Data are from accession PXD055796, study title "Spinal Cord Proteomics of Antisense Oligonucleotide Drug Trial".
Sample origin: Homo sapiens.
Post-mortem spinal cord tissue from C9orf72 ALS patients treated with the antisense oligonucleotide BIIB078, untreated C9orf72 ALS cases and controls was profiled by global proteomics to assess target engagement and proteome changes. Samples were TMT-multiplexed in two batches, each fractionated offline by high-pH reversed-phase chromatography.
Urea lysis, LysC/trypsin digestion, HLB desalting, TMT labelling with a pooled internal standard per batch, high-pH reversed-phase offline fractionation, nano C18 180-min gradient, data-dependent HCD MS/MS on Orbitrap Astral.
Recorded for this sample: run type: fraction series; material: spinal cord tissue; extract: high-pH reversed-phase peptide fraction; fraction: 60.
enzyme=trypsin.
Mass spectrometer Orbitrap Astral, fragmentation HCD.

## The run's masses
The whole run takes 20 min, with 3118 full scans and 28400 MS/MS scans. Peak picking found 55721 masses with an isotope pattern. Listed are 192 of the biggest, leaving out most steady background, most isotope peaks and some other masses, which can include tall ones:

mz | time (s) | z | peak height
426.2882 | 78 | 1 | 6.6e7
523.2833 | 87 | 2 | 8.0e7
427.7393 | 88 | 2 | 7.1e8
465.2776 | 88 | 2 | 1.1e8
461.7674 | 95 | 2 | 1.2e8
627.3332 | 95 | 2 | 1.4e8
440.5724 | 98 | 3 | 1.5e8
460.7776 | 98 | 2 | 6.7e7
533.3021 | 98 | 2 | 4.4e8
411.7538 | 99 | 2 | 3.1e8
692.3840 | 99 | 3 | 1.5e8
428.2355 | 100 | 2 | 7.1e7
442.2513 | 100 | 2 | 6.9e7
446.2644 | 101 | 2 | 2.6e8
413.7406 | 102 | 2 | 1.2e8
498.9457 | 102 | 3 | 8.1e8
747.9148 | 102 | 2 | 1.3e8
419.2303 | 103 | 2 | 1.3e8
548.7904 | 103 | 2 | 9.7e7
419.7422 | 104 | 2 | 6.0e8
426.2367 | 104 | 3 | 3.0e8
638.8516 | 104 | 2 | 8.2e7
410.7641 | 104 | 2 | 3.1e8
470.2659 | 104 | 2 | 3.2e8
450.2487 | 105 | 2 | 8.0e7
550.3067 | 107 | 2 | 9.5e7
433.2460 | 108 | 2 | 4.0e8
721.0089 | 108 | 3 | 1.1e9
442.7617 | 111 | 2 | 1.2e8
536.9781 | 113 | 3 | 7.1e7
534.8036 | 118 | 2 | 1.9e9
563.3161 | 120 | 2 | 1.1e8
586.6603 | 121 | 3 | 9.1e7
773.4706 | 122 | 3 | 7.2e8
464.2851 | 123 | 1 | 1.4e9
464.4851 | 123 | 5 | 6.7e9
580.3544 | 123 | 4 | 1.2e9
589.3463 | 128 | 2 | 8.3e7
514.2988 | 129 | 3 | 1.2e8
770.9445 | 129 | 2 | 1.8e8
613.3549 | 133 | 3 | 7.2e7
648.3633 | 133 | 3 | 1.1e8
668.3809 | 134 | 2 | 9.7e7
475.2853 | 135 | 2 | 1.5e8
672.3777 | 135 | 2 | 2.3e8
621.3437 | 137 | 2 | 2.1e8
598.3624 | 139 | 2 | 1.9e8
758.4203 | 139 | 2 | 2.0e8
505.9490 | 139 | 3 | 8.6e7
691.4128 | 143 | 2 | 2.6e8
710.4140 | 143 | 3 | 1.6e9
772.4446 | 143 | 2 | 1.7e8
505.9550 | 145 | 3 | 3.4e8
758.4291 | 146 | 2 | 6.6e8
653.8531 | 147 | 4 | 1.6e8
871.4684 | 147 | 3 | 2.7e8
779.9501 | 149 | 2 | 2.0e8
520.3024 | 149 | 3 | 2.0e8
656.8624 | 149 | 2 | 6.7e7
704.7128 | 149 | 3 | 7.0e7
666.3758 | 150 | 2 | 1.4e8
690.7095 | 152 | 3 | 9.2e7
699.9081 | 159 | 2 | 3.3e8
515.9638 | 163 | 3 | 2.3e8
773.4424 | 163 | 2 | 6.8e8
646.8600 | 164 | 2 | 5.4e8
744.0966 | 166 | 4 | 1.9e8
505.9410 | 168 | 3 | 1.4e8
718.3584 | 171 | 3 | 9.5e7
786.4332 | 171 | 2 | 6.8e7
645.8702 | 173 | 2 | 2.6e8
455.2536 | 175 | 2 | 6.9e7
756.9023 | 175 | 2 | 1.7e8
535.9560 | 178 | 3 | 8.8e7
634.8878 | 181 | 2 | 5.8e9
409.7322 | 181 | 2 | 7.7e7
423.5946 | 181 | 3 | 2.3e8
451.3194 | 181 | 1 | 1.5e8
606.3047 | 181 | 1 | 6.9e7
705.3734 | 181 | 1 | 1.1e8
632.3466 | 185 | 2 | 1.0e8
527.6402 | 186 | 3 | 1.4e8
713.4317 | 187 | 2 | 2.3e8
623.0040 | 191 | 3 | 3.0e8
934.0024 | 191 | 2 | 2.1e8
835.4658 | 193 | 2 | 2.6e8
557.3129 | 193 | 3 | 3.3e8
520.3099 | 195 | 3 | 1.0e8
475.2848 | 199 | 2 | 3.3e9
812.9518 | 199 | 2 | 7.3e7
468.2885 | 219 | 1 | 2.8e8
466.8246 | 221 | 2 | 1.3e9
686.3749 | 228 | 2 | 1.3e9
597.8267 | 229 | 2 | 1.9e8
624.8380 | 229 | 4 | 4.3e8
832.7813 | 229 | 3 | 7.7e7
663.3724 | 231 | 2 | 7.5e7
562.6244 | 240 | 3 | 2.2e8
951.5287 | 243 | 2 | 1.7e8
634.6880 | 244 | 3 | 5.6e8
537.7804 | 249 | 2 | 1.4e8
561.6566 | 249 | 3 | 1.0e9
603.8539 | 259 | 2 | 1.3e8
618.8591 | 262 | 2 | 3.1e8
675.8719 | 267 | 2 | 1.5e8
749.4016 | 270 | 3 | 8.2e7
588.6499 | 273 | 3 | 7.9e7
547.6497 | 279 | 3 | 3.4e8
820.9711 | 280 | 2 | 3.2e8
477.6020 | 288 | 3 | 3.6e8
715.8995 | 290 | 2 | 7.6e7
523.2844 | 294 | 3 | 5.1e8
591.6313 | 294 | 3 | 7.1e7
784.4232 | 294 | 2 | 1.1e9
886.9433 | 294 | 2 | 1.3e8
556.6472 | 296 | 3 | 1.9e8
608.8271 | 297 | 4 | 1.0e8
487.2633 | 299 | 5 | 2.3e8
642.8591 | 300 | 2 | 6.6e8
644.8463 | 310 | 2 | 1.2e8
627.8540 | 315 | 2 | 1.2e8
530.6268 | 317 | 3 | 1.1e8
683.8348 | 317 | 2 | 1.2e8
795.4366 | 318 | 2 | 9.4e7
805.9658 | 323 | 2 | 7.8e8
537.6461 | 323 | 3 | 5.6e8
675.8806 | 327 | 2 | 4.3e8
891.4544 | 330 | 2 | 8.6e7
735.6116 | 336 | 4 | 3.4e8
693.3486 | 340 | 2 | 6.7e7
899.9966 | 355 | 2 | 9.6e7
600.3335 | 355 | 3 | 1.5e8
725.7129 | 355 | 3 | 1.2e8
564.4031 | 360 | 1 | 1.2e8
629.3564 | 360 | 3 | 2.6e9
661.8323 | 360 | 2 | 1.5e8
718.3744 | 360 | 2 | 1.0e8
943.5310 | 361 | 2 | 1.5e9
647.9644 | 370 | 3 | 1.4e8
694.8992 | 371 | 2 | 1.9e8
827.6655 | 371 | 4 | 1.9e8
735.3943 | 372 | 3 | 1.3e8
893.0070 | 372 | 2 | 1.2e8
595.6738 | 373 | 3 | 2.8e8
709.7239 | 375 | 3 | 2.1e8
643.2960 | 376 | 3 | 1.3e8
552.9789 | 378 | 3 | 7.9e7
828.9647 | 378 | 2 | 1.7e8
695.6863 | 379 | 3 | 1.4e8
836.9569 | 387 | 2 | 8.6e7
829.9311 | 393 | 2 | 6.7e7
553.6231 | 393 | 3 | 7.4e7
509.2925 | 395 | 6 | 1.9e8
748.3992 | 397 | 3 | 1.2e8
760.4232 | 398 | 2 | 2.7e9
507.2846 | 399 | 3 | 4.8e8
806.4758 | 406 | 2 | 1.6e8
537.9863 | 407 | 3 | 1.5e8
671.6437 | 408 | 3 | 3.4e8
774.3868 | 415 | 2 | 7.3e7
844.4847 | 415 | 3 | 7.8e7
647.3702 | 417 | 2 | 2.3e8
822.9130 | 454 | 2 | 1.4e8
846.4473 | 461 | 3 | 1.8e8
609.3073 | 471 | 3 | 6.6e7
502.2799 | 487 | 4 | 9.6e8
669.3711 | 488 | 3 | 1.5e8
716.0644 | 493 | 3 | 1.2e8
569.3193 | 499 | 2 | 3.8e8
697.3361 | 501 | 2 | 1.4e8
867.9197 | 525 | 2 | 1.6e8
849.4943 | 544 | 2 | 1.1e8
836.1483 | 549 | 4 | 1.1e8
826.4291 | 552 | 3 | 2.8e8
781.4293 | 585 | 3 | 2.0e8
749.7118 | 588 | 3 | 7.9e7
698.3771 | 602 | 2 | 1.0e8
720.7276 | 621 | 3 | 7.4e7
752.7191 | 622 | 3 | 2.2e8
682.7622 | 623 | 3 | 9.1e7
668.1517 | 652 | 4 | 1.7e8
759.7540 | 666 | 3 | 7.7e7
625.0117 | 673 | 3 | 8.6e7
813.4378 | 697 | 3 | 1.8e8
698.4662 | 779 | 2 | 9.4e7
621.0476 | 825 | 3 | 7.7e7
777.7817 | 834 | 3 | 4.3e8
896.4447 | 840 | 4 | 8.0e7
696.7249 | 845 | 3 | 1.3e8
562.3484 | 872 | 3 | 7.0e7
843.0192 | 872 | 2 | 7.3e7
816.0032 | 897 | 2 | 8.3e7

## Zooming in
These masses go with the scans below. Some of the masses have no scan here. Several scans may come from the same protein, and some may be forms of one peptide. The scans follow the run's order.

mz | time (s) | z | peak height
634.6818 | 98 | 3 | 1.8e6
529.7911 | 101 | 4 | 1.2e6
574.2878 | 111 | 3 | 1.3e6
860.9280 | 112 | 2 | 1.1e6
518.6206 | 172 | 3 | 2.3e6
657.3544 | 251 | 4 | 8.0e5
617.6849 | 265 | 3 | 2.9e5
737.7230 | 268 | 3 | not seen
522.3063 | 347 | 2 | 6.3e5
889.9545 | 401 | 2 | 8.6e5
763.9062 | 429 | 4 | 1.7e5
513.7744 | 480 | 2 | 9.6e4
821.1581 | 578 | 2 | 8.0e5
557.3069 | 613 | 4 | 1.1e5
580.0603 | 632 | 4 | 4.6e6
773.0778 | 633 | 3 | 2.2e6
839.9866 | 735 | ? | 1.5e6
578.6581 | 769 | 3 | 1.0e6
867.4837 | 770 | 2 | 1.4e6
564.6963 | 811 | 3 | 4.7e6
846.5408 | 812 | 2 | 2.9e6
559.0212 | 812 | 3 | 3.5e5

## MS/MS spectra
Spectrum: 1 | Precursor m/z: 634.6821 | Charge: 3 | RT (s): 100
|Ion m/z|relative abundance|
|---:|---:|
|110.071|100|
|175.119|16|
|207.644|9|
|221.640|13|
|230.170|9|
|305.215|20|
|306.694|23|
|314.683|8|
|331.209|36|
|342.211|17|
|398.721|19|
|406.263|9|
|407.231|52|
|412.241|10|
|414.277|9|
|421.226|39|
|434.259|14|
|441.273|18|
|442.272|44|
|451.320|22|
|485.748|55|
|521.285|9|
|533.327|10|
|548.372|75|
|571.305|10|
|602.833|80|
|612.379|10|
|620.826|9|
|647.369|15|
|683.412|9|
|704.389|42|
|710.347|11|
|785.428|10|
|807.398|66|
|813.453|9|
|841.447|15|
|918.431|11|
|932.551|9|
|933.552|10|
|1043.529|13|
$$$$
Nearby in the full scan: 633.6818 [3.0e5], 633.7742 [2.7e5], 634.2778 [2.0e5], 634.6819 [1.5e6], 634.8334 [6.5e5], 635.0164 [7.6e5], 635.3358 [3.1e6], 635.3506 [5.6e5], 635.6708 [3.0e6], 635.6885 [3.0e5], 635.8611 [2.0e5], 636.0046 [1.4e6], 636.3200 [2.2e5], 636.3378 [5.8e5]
Peak identities: 451.320 = y1 +K(+304.21), 548.372 = y2 +P, 932.551 = y6, 434.259 = b1 +(+304.21)-E, 533.327 = b2 +V, 647.369 = b3 +N, 704.389 = b4 +G, 841.447 = b5 +H, 421.226 = b5^2, 485.748 = b6^2 +E, 406.263 = a1, 813.453 = a5, 110.071 = H immonium, 305.215 = whole tag, 933.552 = y6 iso1
Peptide: (+304.21)-EVNGHEVGNNPK(+304.21), probability 0.99
Source protein: Protein PALS2 (PALS2, Q9NZW5)

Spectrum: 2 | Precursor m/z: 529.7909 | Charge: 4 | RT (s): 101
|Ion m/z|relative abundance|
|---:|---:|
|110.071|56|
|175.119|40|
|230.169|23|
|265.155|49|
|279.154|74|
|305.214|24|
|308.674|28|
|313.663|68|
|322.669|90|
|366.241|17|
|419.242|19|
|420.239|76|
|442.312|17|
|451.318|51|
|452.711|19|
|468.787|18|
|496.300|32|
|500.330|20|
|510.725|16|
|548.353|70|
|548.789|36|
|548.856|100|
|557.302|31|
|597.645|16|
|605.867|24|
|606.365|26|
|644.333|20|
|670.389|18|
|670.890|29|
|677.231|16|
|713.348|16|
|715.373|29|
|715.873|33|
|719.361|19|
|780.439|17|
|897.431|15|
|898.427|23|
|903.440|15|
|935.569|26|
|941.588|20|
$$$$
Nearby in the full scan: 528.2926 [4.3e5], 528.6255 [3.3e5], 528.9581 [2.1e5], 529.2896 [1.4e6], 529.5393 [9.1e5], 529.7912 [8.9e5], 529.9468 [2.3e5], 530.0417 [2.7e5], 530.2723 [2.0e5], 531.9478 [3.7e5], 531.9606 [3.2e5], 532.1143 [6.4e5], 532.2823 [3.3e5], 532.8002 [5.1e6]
Peak identities: 451.318 = y1 +K(+304.21), 442.312 = y2^2 +K(+304.21), 548.353 = y4^2 +PD, 605.867 = y5^2 +D, 670.389 = y6^2 +E, 420.239 = b1 +(+304.21)-D, 557.302 = b2 +H, 279.154 = b2^2, 644.333 = b3 +S, 322.669 = b3^2, 452.711 = b5^2 +ME, 313.663 = b3-H2O^2, 110.071 = H immonium, 305.214 = whole tag, 548.856 = y4^2 iso1, 606.365 = y5^2 iso1, 670.890 = y6^2 iso1
Peptide: (+304.21)-DHSMEDPDK(+304.21)K(+304.21) via the M+2 peak, probability 0.99
Source protein: (E3-independent) E2 ubiquitin-conjugating enzyme (UBE2O, Q9C0C9)

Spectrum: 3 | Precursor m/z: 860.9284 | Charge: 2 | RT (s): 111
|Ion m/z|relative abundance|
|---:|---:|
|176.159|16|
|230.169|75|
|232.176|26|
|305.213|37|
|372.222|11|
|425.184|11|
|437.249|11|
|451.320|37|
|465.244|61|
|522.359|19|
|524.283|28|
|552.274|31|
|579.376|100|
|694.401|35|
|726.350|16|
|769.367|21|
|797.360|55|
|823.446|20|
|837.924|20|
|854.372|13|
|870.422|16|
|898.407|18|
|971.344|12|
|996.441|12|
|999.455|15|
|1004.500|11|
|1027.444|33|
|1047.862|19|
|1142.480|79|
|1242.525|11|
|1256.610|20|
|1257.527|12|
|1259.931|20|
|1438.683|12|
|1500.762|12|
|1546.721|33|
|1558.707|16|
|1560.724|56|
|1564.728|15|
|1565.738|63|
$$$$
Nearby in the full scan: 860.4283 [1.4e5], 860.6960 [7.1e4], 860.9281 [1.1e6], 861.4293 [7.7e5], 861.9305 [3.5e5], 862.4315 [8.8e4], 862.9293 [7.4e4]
Peak identities: 451.320 = y1 +K(+304.21), 522.359 = y2 +A, 579.376 = y3 +G, 694.401 = y4 +D, 823.446 = y5 +E, 1256.610 = y9, 465.244 = b1 +(+304.21)-C(+57.02), 552.274 = b2 +S, 797.360 = b4 +MN, 898.407 = b5 +T, 1027.444 = b6 +E, 1142.480 = b7 +D, 437.249 = a1, 524.283 = a2, 769.367 = a4, 999.455 = a6, 305.213 = whole tag
Peptide: (+304.21)-C(+57.02)SMNTEDGAK(+304.21), probability 0.99
Source protein: (E3-independent) E2 ubiquitin-conjugating enzyme (UBE2O, Q9C0C9)

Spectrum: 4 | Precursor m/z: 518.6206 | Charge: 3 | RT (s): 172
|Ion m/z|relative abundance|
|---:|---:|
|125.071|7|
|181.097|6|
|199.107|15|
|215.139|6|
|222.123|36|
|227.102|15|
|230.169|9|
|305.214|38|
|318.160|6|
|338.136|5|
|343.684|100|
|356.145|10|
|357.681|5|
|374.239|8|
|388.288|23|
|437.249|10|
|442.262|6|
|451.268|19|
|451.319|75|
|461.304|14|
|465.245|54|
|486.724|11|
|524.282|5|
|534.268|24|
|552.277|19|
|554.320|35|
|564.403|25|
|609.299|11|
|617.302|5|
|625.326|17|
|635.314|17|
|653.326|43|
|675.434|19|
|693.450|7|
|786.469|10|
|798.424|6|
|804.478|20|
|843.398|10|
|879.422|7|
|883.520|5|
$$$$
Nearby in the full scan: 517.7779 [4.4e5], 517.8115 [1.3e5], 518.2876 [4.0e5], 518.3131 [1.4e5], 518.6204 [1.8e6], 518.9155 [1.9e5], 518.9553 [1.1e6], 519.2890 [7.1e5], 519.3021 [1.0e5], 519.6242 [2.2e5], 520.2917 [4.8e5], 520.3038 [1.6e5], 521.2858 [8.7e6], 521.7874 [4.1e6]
Peak identities: 451.319 = y1 +K(+304.21), 564.403 = y2 +I, 675.434 = y3 +E(-18.01), 804.478 = y4 +E, 451.268 = y5^2 +P, 465.245 = b1 +(+304.21)-C(+57.02), 552.277 = b2 +S, 653.326 = b3 +T, 879.422 = b5 +PE, 786.469 = y4-H2O, 883.520 = y5-H2O, 442.262 = y5-H2O^2, 534.268 = b2-H2O, 635.314 = b3-H2O, 437.249 = a1, 524.282 = a2, 625.326 = a3, 181.097 = internal TP-H2O, 199.107 = internal TP, 227.102 = internal PE, 338.136 = internal PEE(-18.01), 305.214 = whole tag
Peptide: (+304.21)-C(+57.02)STPEE(-18.01)IK(+304.21), probability 0.50; alternatively (+304.21)-C(+57.02)STPE(-18.01)EIK(+304.21), probability 0.40
Too few site-determining ions to place the modification firmly.
Source protein: Destrin (DSTN, P60981)

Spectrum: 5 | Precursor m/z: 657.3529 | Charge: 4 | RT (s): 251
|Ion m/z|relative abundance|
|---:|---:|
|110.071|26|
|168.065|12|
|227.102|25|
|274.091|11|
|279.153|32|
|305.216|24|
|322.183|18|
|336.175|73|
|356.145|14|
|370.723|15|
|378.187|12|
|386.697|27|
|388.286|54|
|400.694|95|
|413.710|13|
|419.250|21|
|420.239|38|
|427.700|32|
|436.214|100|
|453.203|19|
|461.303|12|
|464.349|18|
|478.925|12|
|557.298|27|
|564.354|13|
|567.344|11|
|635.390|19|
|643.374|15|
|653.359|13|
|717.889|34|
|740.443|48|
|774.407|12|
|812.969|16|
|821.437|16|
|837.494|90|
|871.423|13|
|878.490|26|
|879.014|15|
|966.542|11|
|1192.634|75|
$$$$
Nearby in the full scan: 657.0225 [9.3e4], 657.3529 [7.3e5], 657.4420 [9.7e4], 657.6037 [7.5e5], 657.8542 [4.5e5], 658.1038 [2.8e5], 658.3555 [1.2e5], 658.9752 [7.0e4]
Peak identities: 740.443 = y6, 370.723 = y6^2, 837.494 = y7 +P, 419.250 = y7^2, 966.542 = y8 +E, 1192.634 = y10 +PE, 812.969 = y11^2 +K(+304.21), 878.490 = y12^2 +M, 420.239 = b1 +(+304.21)-D, 557.298 = b2 +H, 279.153 = b2^2, 336.175 = b3^2 +N, 400.694 = b4^2 +E, 871.423 = b5 +A, 436.214 = b5^2, 717.889 = b7^2 +MK(+304.21), 478.925 = b7^3, 427.700 = b5-NH3^2, 227.102 = internal PE, 356.145 = internal PEE, 635.390 = internal AMK(+304.21), 110.071 = H immonium, 305.216 = whole tag
Peptide: (+304.21)-DHNEAMK(+304.21)PEEPPQNLLR, probability 0.99
Source protein: Protein-L-isoaspartate O-methyltransferase domain-containing protein 1 (PCMTD1, Q96MG8)

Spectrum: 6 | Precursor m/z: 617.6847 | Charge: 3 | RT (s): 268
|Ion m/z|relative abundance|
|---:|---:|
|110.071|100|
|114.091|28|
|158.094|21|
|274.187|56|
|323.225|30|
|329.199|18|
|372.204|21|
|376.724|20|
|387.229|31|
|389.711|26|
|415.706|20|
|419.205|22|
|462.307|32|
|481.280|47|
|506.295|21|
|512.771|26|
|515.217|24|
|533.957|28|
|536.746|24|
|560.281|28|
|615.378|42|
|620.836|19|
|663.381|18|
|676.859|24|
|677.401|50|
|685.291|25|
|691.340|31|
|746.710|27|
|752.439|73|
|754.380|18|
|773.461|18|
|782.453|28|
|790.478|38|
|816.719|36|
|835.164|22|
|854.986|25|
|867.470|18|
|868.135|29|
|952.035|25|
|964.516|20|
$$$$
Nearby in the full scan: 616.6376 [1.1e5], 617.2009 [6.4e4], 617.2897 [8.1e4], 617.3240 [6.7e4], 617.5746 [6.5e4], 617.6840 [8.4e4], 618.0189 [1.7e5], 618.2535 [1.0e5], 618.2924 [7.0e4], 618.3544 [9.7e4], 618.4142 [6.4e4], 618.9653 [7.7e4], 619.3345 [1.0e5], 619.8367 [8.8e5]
Peak identities: 274.187 = y2 +VR, 615.378 = y5 +LVE, 752.439 = y6 +H, 376.724 = y6^2, 867.470 = y7 +D, 964.516 = y8 +P, 462.307 = b1 +(+304.21)-R(+0.98), 677.401 = b3 +TN, 790.478 = b4 +L, 158.094 = y1-NH3, 773.461 = b4-NH3, 387.229 = b4-NH3^2, 560.281 = internal PPDHL, 691.340 = internal PDHLVE, 110.071 = H immonium
Peptide: (+304.21)-R(+0.98)TNLPPDHLVEVR, probability 0.85
Source protein: Oxysterol-binding protein-related protein 11 (OSBPL11, Q9BXB4)

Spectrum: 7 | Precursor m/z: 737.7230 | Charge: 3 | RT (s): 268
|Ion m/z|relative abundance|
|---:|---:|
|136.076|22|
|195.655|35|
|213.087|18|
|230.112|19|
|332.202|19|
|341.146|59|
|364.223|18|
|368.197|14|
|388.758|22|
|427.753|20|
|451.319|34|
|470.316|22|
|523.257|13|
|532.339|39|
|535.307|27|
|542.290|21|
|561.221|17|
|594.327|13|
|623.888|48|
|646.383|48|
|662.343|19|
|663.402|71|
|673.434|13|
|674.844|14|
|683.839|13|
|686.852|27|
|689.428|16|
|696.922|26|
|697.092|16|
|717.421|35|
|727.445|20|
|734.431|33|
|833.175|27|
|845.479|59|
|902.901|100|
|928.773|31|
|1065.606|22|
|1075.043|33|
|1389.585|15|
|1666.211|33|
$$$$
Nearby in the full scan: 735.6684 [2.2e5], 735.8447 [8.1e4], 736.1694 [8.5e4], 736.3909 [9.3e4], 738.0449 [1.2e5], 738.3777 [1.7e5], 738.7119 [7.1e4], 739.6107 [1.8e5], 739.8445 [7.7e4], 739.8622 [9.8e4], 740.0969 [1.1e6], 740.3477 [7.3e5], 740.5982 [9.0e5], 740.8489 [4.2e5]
Peak identities: 451.319 = y1 +K(+304.21), 663.402 = y3 +PD, 332.202 = y3^2, 734.431 = y4 +A, 683.839 = y9^2, 532.339 = b2 +(+304.21)-LN, 646.383 = b3 +N, 717.421 = b4 +A, 845.479 = b5 +Q, 689.428 = a4, 341.146 = internal QPD, 136.076 = Y immonium
Peptide: (+304.21)-LNNAQPDQYEAPDK(+304.21), probability 0.99
Source protein: Transportin-1 (TNPO1, Q92973)

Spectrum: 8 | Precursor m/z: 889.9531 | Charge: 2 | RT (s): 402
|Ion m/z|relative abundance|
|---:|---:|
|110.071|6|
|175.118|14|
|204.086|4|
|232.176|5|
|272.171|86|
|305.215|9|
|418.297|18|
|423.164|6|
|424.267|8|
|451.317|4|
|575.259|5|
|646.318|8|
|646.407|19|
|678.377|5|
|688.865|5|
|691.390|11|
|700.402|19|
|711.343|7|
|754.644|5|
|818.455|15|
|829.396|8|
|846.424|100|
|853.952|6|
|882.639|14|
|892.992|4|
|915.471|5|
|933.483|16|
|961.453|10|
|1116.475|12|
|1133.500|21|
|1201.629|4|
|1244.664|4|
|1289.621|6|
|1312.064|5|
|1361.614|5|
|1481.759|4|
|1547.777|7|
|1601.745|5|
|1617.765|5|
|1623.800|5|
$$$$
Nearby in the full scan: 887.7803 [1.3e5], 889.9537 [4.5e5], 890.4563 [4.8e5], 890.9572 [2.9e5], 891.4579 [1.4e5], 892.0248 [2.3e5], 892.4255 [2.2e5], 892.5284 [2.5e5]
Peak identities: 175.118 = y1 +R, 272.171 = y2 +P, 423.164 = y3 +C(+47.98), 846.424 = y7, 961.453 = y8 +D, 1133.500 = y10 +GD, 1361.614 = y12 +LD, 418.297 = b1 +(+304.21)-L, 646.407 = b3 +LD, 818.455 = b5 +GD, 933.483 = b6 +D, 829.396 = y7-NH3, 1116.475 = y10-NH3, 915.471 = b6-H2O, 424.267 = internal GPLR, 305.215 = whole tag
Peptide: (+304.21)-LLDGDDGPLRC(+47.98)PR, probability 0.90
Source protein: Copine-6 (CPNE6, O95741)

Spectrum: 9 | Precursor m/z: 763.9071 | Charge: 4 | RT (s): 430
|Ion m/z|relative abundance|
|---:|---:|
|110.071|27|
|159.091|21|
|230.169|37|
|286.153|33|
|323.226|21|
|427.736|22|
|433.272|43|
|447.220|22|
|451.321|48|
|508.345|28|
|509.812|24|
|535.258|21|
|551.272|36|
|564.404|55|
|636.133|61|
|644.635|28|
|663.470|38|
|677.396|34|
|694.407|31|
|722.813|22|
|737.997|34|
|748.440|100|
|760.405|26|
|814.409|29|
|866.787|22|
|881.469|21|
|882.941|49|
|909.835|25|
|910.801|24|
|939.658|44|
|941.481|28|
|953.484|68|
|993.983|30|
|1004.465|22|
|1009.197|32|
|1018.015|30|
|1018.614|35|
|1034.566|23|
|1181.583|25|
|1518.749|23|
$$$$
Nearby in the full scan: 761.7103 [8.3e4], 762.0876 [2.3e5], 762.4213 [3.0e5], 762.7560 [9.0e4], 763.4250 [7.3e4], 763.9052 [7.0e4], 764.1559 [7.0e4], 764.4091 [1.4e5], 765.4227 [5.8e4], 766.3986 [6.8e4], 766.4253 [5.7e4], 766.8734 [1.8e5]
Peak identities: 451.321 = y1 +K(+304.21), 564.404 = y2 +L, 663.470 = y3 +V, 1018.614 = y6 +PEE, 509.812 = y6^2, 433.272 = b1 +(+304.21)-Q, 677.396 = b3 +MI, 748.440 = b4 +A, 1518.749 = b11, 953.484 = b14^2 +HHL, 1018.015 = b15^2 +E, 110.071 = H immonium
Peptide: (+304.21)-QMIAVADENQNHHLEPEEVLK(+304.21), probability 0.90
Source protein: 45 kDa calcium-binding protein (SDF4, Q9BRK5)

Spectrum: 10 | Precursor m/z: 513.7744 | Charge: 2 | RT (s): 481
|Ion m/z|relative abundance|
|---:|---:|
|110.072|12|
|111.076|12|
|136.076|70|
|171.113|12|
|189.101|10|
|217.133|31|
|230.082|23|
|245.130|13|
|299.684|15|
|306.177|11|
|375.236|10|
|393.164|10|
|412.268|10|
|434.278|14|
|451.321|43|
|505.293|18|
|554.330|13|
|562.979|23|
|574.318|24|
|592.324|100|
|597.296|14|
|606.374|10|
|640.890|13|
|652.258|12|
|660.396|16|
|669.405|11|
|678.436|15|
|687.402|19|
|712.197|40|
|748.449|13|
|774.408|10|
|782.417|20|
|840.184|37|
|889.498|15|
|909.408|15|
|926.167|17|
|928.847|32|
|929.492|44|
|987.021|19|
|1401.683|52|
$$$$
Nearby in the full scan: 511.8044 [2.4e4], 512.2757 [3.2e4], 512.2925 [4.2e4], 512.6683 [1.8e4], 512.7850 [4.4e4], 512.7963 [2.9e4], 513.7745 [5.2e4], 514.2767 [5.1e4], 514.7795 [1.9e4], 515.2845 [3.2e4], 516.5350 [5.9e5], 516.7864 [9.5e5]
Peak identities: 136.076 = Y immonium
Peptide: (+304.21)-EPGAVSY, probability 0.35
Source protein: Nicastrin (NCSTN, Q92542), if the peptide is right

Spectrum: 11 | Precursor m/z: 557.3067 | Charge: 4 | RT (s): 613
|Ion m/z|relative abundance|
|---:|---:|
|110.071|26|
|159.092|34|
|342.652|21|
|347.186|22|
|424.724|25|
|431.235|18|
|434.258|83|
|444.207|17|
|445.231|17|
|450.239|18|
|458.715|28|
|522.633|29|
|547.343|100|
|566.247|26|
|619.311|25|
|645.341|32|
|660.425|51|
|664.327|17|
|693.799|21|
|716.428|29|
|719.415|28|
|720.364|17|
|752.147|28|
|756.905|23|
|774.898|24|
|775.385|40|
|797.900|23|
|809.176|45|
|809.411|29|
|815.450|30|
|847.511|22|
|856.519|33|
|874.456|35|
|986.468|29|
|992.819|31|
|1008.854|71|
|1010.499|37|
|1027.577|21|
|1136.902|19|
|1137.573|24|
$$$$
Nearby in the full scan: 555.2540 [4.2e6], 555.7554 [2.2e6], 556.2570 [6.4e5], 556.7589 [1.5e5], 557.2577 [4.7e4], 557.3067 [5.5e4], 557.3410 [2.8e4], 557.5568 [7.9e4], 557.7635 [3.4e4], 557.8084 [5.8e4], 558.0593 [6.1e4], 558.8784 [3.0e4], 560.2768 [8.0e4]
Peak identities: 431.235 = y4, 645.341 = y6 +DV, 1010.499 = y9 +HDL, 434.258 = b1 +(+304.21)-E, 547.343 = b2 +I, 660.425 = b3 +I, 774.898 = y14-H2O^2, 775.385 = y14-NH3^2, 444.207 = internal QDVT, 110.071 = H immonium
Peptide: (+304.21)-EIIQDVTLHDLDVANAR, probability 0.75
Source protein: RuvB-like 1 (RUVBL1, Q9Y265), if the peptide is right

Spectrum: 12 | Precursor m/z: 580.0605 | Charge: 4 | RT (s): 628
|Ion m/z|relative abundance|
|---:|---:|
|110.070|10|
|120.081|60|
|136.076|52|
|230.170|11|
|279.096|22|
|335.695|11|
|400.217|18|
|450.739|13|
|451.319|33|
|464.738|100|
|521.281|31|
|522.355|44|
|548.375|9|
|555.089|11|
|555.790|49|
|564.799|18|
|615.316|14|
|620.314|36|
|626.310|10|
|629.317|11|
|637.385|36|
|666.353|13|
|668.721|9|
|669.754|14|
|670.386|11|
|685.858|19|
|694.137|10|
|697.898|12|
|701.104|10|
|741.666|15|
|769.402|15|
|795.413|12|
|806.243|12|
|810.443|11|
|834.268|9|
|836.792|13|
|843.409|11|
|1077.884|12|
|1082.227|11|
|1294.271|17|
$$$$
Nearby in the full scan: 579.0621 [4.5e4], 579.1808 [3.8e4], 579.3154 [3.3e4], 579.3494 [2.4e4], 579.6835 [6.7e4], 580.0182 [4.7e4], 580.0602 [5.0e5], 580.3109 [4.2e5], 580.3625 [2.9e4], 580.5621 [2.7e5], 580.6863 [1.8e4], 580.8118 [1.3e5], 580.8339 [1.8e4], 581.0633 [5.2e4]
Peak identities: 451.319 = y1 +K(+304.21), 522.355 = y2 +A, 637.385 = y3 +D, 670.386 = b3 +(+304.21)-EHV, 335.695 = b3^2, 400.217 = b4^2 +E, 464.738 = b5^2 +E, 521.281 = b6^2 +I, 564.799 = b7^2 +S, 629.317 = b8^2 +E, 685.858 = b9^2 +L, 555.790 = b7-H2O^2, 620.314 = b8-H2O^2, 279.096 = internal YD, 110.070 = H immonium, 120.081 = F immonium, 136.076 = Y immonium
Peptide: (+304.21)-EHVEEISELFYDAK(+304.21), probability 0.99
Source protein: RuvB-like 1 (RUVBL1, Q9Y265)

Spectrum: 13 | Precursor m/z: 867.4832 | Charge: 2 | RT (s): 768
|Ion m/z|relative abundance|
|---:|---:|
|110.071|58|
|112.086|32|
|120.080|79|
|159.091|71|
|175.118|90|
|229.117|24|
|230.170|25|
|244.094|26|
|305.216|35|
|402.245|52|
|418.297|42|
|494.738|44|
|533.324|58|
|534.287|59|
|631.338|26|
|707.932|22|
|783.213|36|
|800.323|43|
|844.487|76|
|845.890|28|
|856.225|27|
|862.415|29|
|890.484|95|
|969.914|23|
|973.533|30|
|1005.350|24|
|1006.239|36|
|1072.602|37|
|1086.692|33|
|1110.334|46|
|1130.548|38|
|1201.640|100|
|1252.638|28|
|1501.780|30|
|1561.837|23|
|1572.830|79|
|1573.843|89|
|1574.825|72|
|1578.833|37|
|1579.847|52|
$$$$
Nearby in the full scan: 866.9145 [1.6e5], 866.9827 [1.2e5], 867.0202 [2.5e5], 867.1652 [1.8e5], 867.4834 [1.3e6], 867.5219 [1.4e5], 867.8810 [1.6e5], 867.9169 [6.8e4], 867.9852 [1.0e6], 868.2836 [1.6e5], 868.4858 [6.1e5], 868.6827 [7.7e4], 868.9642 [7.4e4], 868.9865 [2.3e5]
Peak identities: 175.118 = y1 +R, 402.245 = y3 +NL, 844.487 = y7, 973.533 = y8 +E, 1072.602 = y9 +V, 1201.640 = y10 +E, 418.297 = b1 +(+304.21)-L, 533.324 = b2 +D, 890.484 = b5 +EVE, 112.086 = R-NH3 immonium, 305.216 = whole tag
Peptide: (+304.21)-LDEVEVLTENLR, probability 0.99
Source protein: Rabenosyn-5 (RBSN, Q9H1K0)

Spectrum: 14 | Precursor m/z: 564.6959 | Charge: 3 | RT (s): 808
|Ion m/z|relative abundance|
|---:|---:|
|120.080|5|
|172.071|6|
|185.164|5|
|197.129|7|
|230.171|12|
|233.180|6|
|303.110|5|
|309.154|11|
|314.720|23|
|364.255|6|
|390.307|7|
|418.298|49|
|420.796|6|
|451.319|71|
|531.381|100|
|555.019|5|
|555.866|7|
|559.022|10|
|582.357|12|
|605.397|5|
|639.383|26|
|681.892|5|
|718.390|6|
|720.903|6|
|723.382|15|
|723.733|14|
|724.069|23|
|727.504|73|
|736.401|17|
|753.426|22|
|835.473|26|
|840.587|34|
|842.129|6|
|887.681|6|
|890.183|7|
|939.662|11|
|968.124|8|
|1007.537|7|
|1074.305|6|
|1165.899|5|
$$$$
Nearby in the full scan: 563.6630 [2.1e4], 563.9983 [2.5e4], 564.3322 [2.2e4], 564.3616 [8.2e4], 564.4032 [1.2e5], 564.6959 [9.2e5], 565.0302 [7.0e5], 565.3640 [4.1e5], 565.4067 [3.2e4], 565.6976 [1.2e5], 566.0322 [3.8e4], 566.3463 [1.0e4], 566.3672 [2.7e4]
Peak identities: 451.319 = y1 +K(+304.21), 582.357 = y2 +M, 639.383 = y3 +G, 753.426 = y4 +N, 418.298 = b1 +(+304.21)-L, 531.381 = b2 +I, 727.504 = b4 +PV, 840.587 = b5 +L, 939.662 = b6 +V, 736.401 = y4-NH3, 835.473 = y5-NH3, 390.307 = a1, 559.022 = prec-NH3^3, 172.071 = internal NG, 197.129 = internal PV, 303.110 = internal NGM
Peptide: (+304.21)-LIPVLVNGMK(+304.21), probability 0.99
Source protein: Transportin-1 (TNPO1, Q92973)

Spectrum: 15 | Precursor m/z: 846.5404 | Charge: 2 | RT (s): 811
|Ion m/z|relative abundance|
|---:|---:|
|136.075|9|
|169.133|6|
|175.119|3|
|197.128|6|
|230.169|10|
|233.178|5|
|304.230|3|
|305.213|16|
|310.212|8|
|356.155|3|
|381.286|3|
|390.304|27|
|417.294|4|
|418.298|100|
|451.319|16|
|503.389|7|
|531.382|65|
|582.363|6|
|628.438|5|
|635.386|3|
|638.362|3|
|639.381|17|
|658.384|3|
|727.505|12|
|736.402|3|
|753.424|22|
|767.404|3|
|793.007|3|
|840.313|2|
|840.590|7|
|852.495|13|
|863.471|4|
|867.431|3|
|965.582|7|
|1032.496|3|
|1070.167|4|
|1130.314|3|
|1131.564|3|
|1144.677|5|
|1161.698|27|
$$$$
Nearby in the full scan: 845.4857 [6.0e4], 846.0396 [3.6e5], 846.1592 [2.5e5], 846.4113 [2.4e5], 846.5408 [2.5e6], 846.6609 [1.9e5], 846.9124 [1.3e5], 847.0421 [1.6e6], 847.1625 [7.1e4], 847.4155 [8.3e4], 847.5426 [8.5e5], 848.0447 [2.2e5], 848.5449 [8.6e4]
Same neutral mass as scan 14, in a different charge state and at about the same time. Shared peaks include that scan's b1, b2, b4, b5, y1, y2, y3 and y4.
Peak identities: 451.319 = y1 +K(+304.21), 582.363 = y2 +M, 639.381 = y3 +G, 753.424 = y4 +N, 852.495 = y5 +V, 965.582 = y6 +L, 1161.698 = y8 +PV, 418.298 = b1 +(+304.21)-L, 531.382 = b2 +I, 628.438 = b3 +P, 727.505 = b4 +V, 840.590 = b5 +L, 736.402 = y4-NH3, 1144.677 = y8-NH3, 390.304 = a1, 503.389 = a2, 169.133 = internal PV-CO, 197.128 = internal PV, 310.212 = internal IPV, 305.213 = whole tag
Peptide: (+304.21)-LIPVLVNGMK(+304.21), probability 0.99
Source protein: Transportin-1 (TNPO1, Q92973)

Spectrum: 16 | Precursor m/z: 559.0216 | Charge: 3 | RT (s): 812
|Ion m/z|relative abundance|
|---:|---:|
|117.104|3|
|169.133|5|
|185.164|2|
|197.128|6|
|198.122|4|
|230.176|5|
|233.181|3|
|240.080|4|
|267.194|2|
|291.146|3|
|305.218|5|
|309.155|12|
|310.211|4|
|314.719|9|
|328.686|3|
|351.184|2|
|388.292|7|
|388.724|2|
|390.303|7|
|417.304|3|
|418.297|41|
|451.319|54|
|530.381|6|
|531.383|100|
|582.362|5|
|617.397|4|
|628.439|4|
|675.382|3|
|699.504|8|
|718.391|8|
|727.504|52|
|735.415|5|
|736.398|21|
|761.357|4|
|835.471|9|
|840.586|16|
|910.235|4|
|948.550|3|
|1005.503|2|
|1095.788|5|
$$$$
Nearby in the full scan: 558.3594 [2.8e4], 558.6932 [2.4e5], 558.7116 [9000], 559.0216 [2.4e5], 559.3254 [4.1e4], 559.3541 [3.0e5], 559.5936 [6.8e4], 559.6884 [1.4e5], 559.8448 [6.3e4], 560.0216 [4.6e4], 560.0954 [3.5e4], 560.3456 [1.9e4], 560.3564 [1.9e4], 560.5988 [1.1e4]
Against scan 14, this peptide measures about 17.02 Da lighter. Shared peaks include that scan's b1, b2, b4, b5, y1 and y2. Shifted by that mass: scan 14's y4 to 736.398.
Peak identities: 451.319 = y1 +K(+304.21), 582.362 = y2 +M, 736.398 = y4 +N(-17.03)G, 835.471 = y5 +V, 948.550 = y6 +L, 418.297 = b1 +(+304.21)-L, 531.383 = b2 +I, 628.439 = b3 +P, 727.504 = b4 +V, 840.586 = b5 +L, 718.391 = y4-H2O, 390.303 = a1, 699.504 = a4, 169.133 = internal PV-CO, 197.128 = internal PV, 310.211 = internal IPV
Peptide: (+304.21)-LIPVLVN(-17.03)GMK(+304.21), probability 0.75
Source protein: Transportin-1 (TNPO1, Q92973), if the peptide is right

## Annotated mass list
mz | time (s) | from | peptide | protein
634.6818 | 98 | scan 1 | (+304.21)-EVNGHEVGNNPK(+304.21) | PALS2
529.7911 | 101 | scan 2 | (+304.21)-DHSMEDPDK(+304.21)K(+304.21) via the M+2 peak | UBE2O
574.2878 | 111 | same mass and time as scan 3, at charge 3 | (+304.21)-C(+57.02)SMNTEDGAK(+304.21) | UBE2O
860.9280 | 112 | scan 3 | (+304.21)-C(+57.02)SMNTEDGAK(+304.21) | UBE2O
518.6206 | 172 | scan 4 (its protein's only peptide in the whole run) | (+304.21)-C(+57.02)STPEE(-18.01)IK(+304.21) (site uncertain) | DSTN (rests on one peptide)
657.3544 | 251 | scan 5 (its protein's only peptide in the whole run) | (+304.21)-DHNEAMK(+304.21)PEEPPQNLLR | PCMTD1 (rests on one peptide)
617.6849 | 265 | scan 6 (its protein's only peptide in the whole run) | (+304.21)-R(+0.98)TNLPPDHLVEVR | OSBPL11 (rests on one peptide)
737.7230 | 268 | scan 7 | (+304.21)-LNNAQPDQYEAPDK(+304.21) | TNPO1
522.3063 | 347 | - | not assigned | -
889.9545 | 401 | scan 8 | (+304.21)-LLDGDDGPLRC(+47.98)PR | CPNE6
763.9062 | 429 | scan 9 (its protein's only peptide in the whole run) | (+304.21)-QMIAVADENQNHHLEPEEVLK(+304.21) | SDF4 (rests on one peptide)
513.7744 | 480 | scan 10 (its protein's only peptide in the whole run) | (+304.21)-EPGAVSY (only a guess) | NCSTN, if the peptide is right (rests on one peptide)
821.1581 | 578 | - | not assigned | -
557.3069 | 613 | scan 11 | (+304.21)-EIIQDVTLHDLDVANAR (uncertain) | RUVBL1, if the peptide is right
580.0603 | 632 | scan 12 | (+304.21)-EHVEEISELFYDAK(+304.21) | RUVBL1
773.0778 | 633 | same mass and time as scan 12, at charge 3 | (+304.21)-EHVEEISELFYDAK(+304.21) | RUVBL1
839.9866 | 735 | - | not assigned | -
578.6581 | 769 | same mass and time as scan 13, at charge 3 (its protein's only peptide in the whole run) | (+304.21)-LDEVEVLTENLR | RBSN (rests on one peptide)
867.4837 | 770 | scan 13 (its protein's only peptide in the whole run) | (+304.21)-LDEVEVLTENLR | RBSN (rests on one peptide)
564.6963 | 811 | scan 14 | (+304.21)-LIPVLVNGMK(+304.21) | TNPO1
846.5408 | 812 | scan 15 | (+304.21)-LIPVLVNGMK(+304.21) | TNPO1
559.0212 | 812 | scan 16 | (+304.21)-LIPVLVN(-17.03)GMK(+304.21) (uncertain) | TNPO1, if the peptide is right

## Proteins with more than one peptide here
- Scans 2 and 3: 2 peptides of (E3-independent) E2 ubiquitin-conjugating enzyme (UBE2O, Q9C0C9). These scans cover residues 230-239 and 409-418 of its 1292 residues.
- Scans 7, 14 and 15: 2 peptides of Transportin-1 (TNPO1, Q92973). These scans cover residues 308-317 and 633-646 of its 898 residues. Scan 16 may belong here too.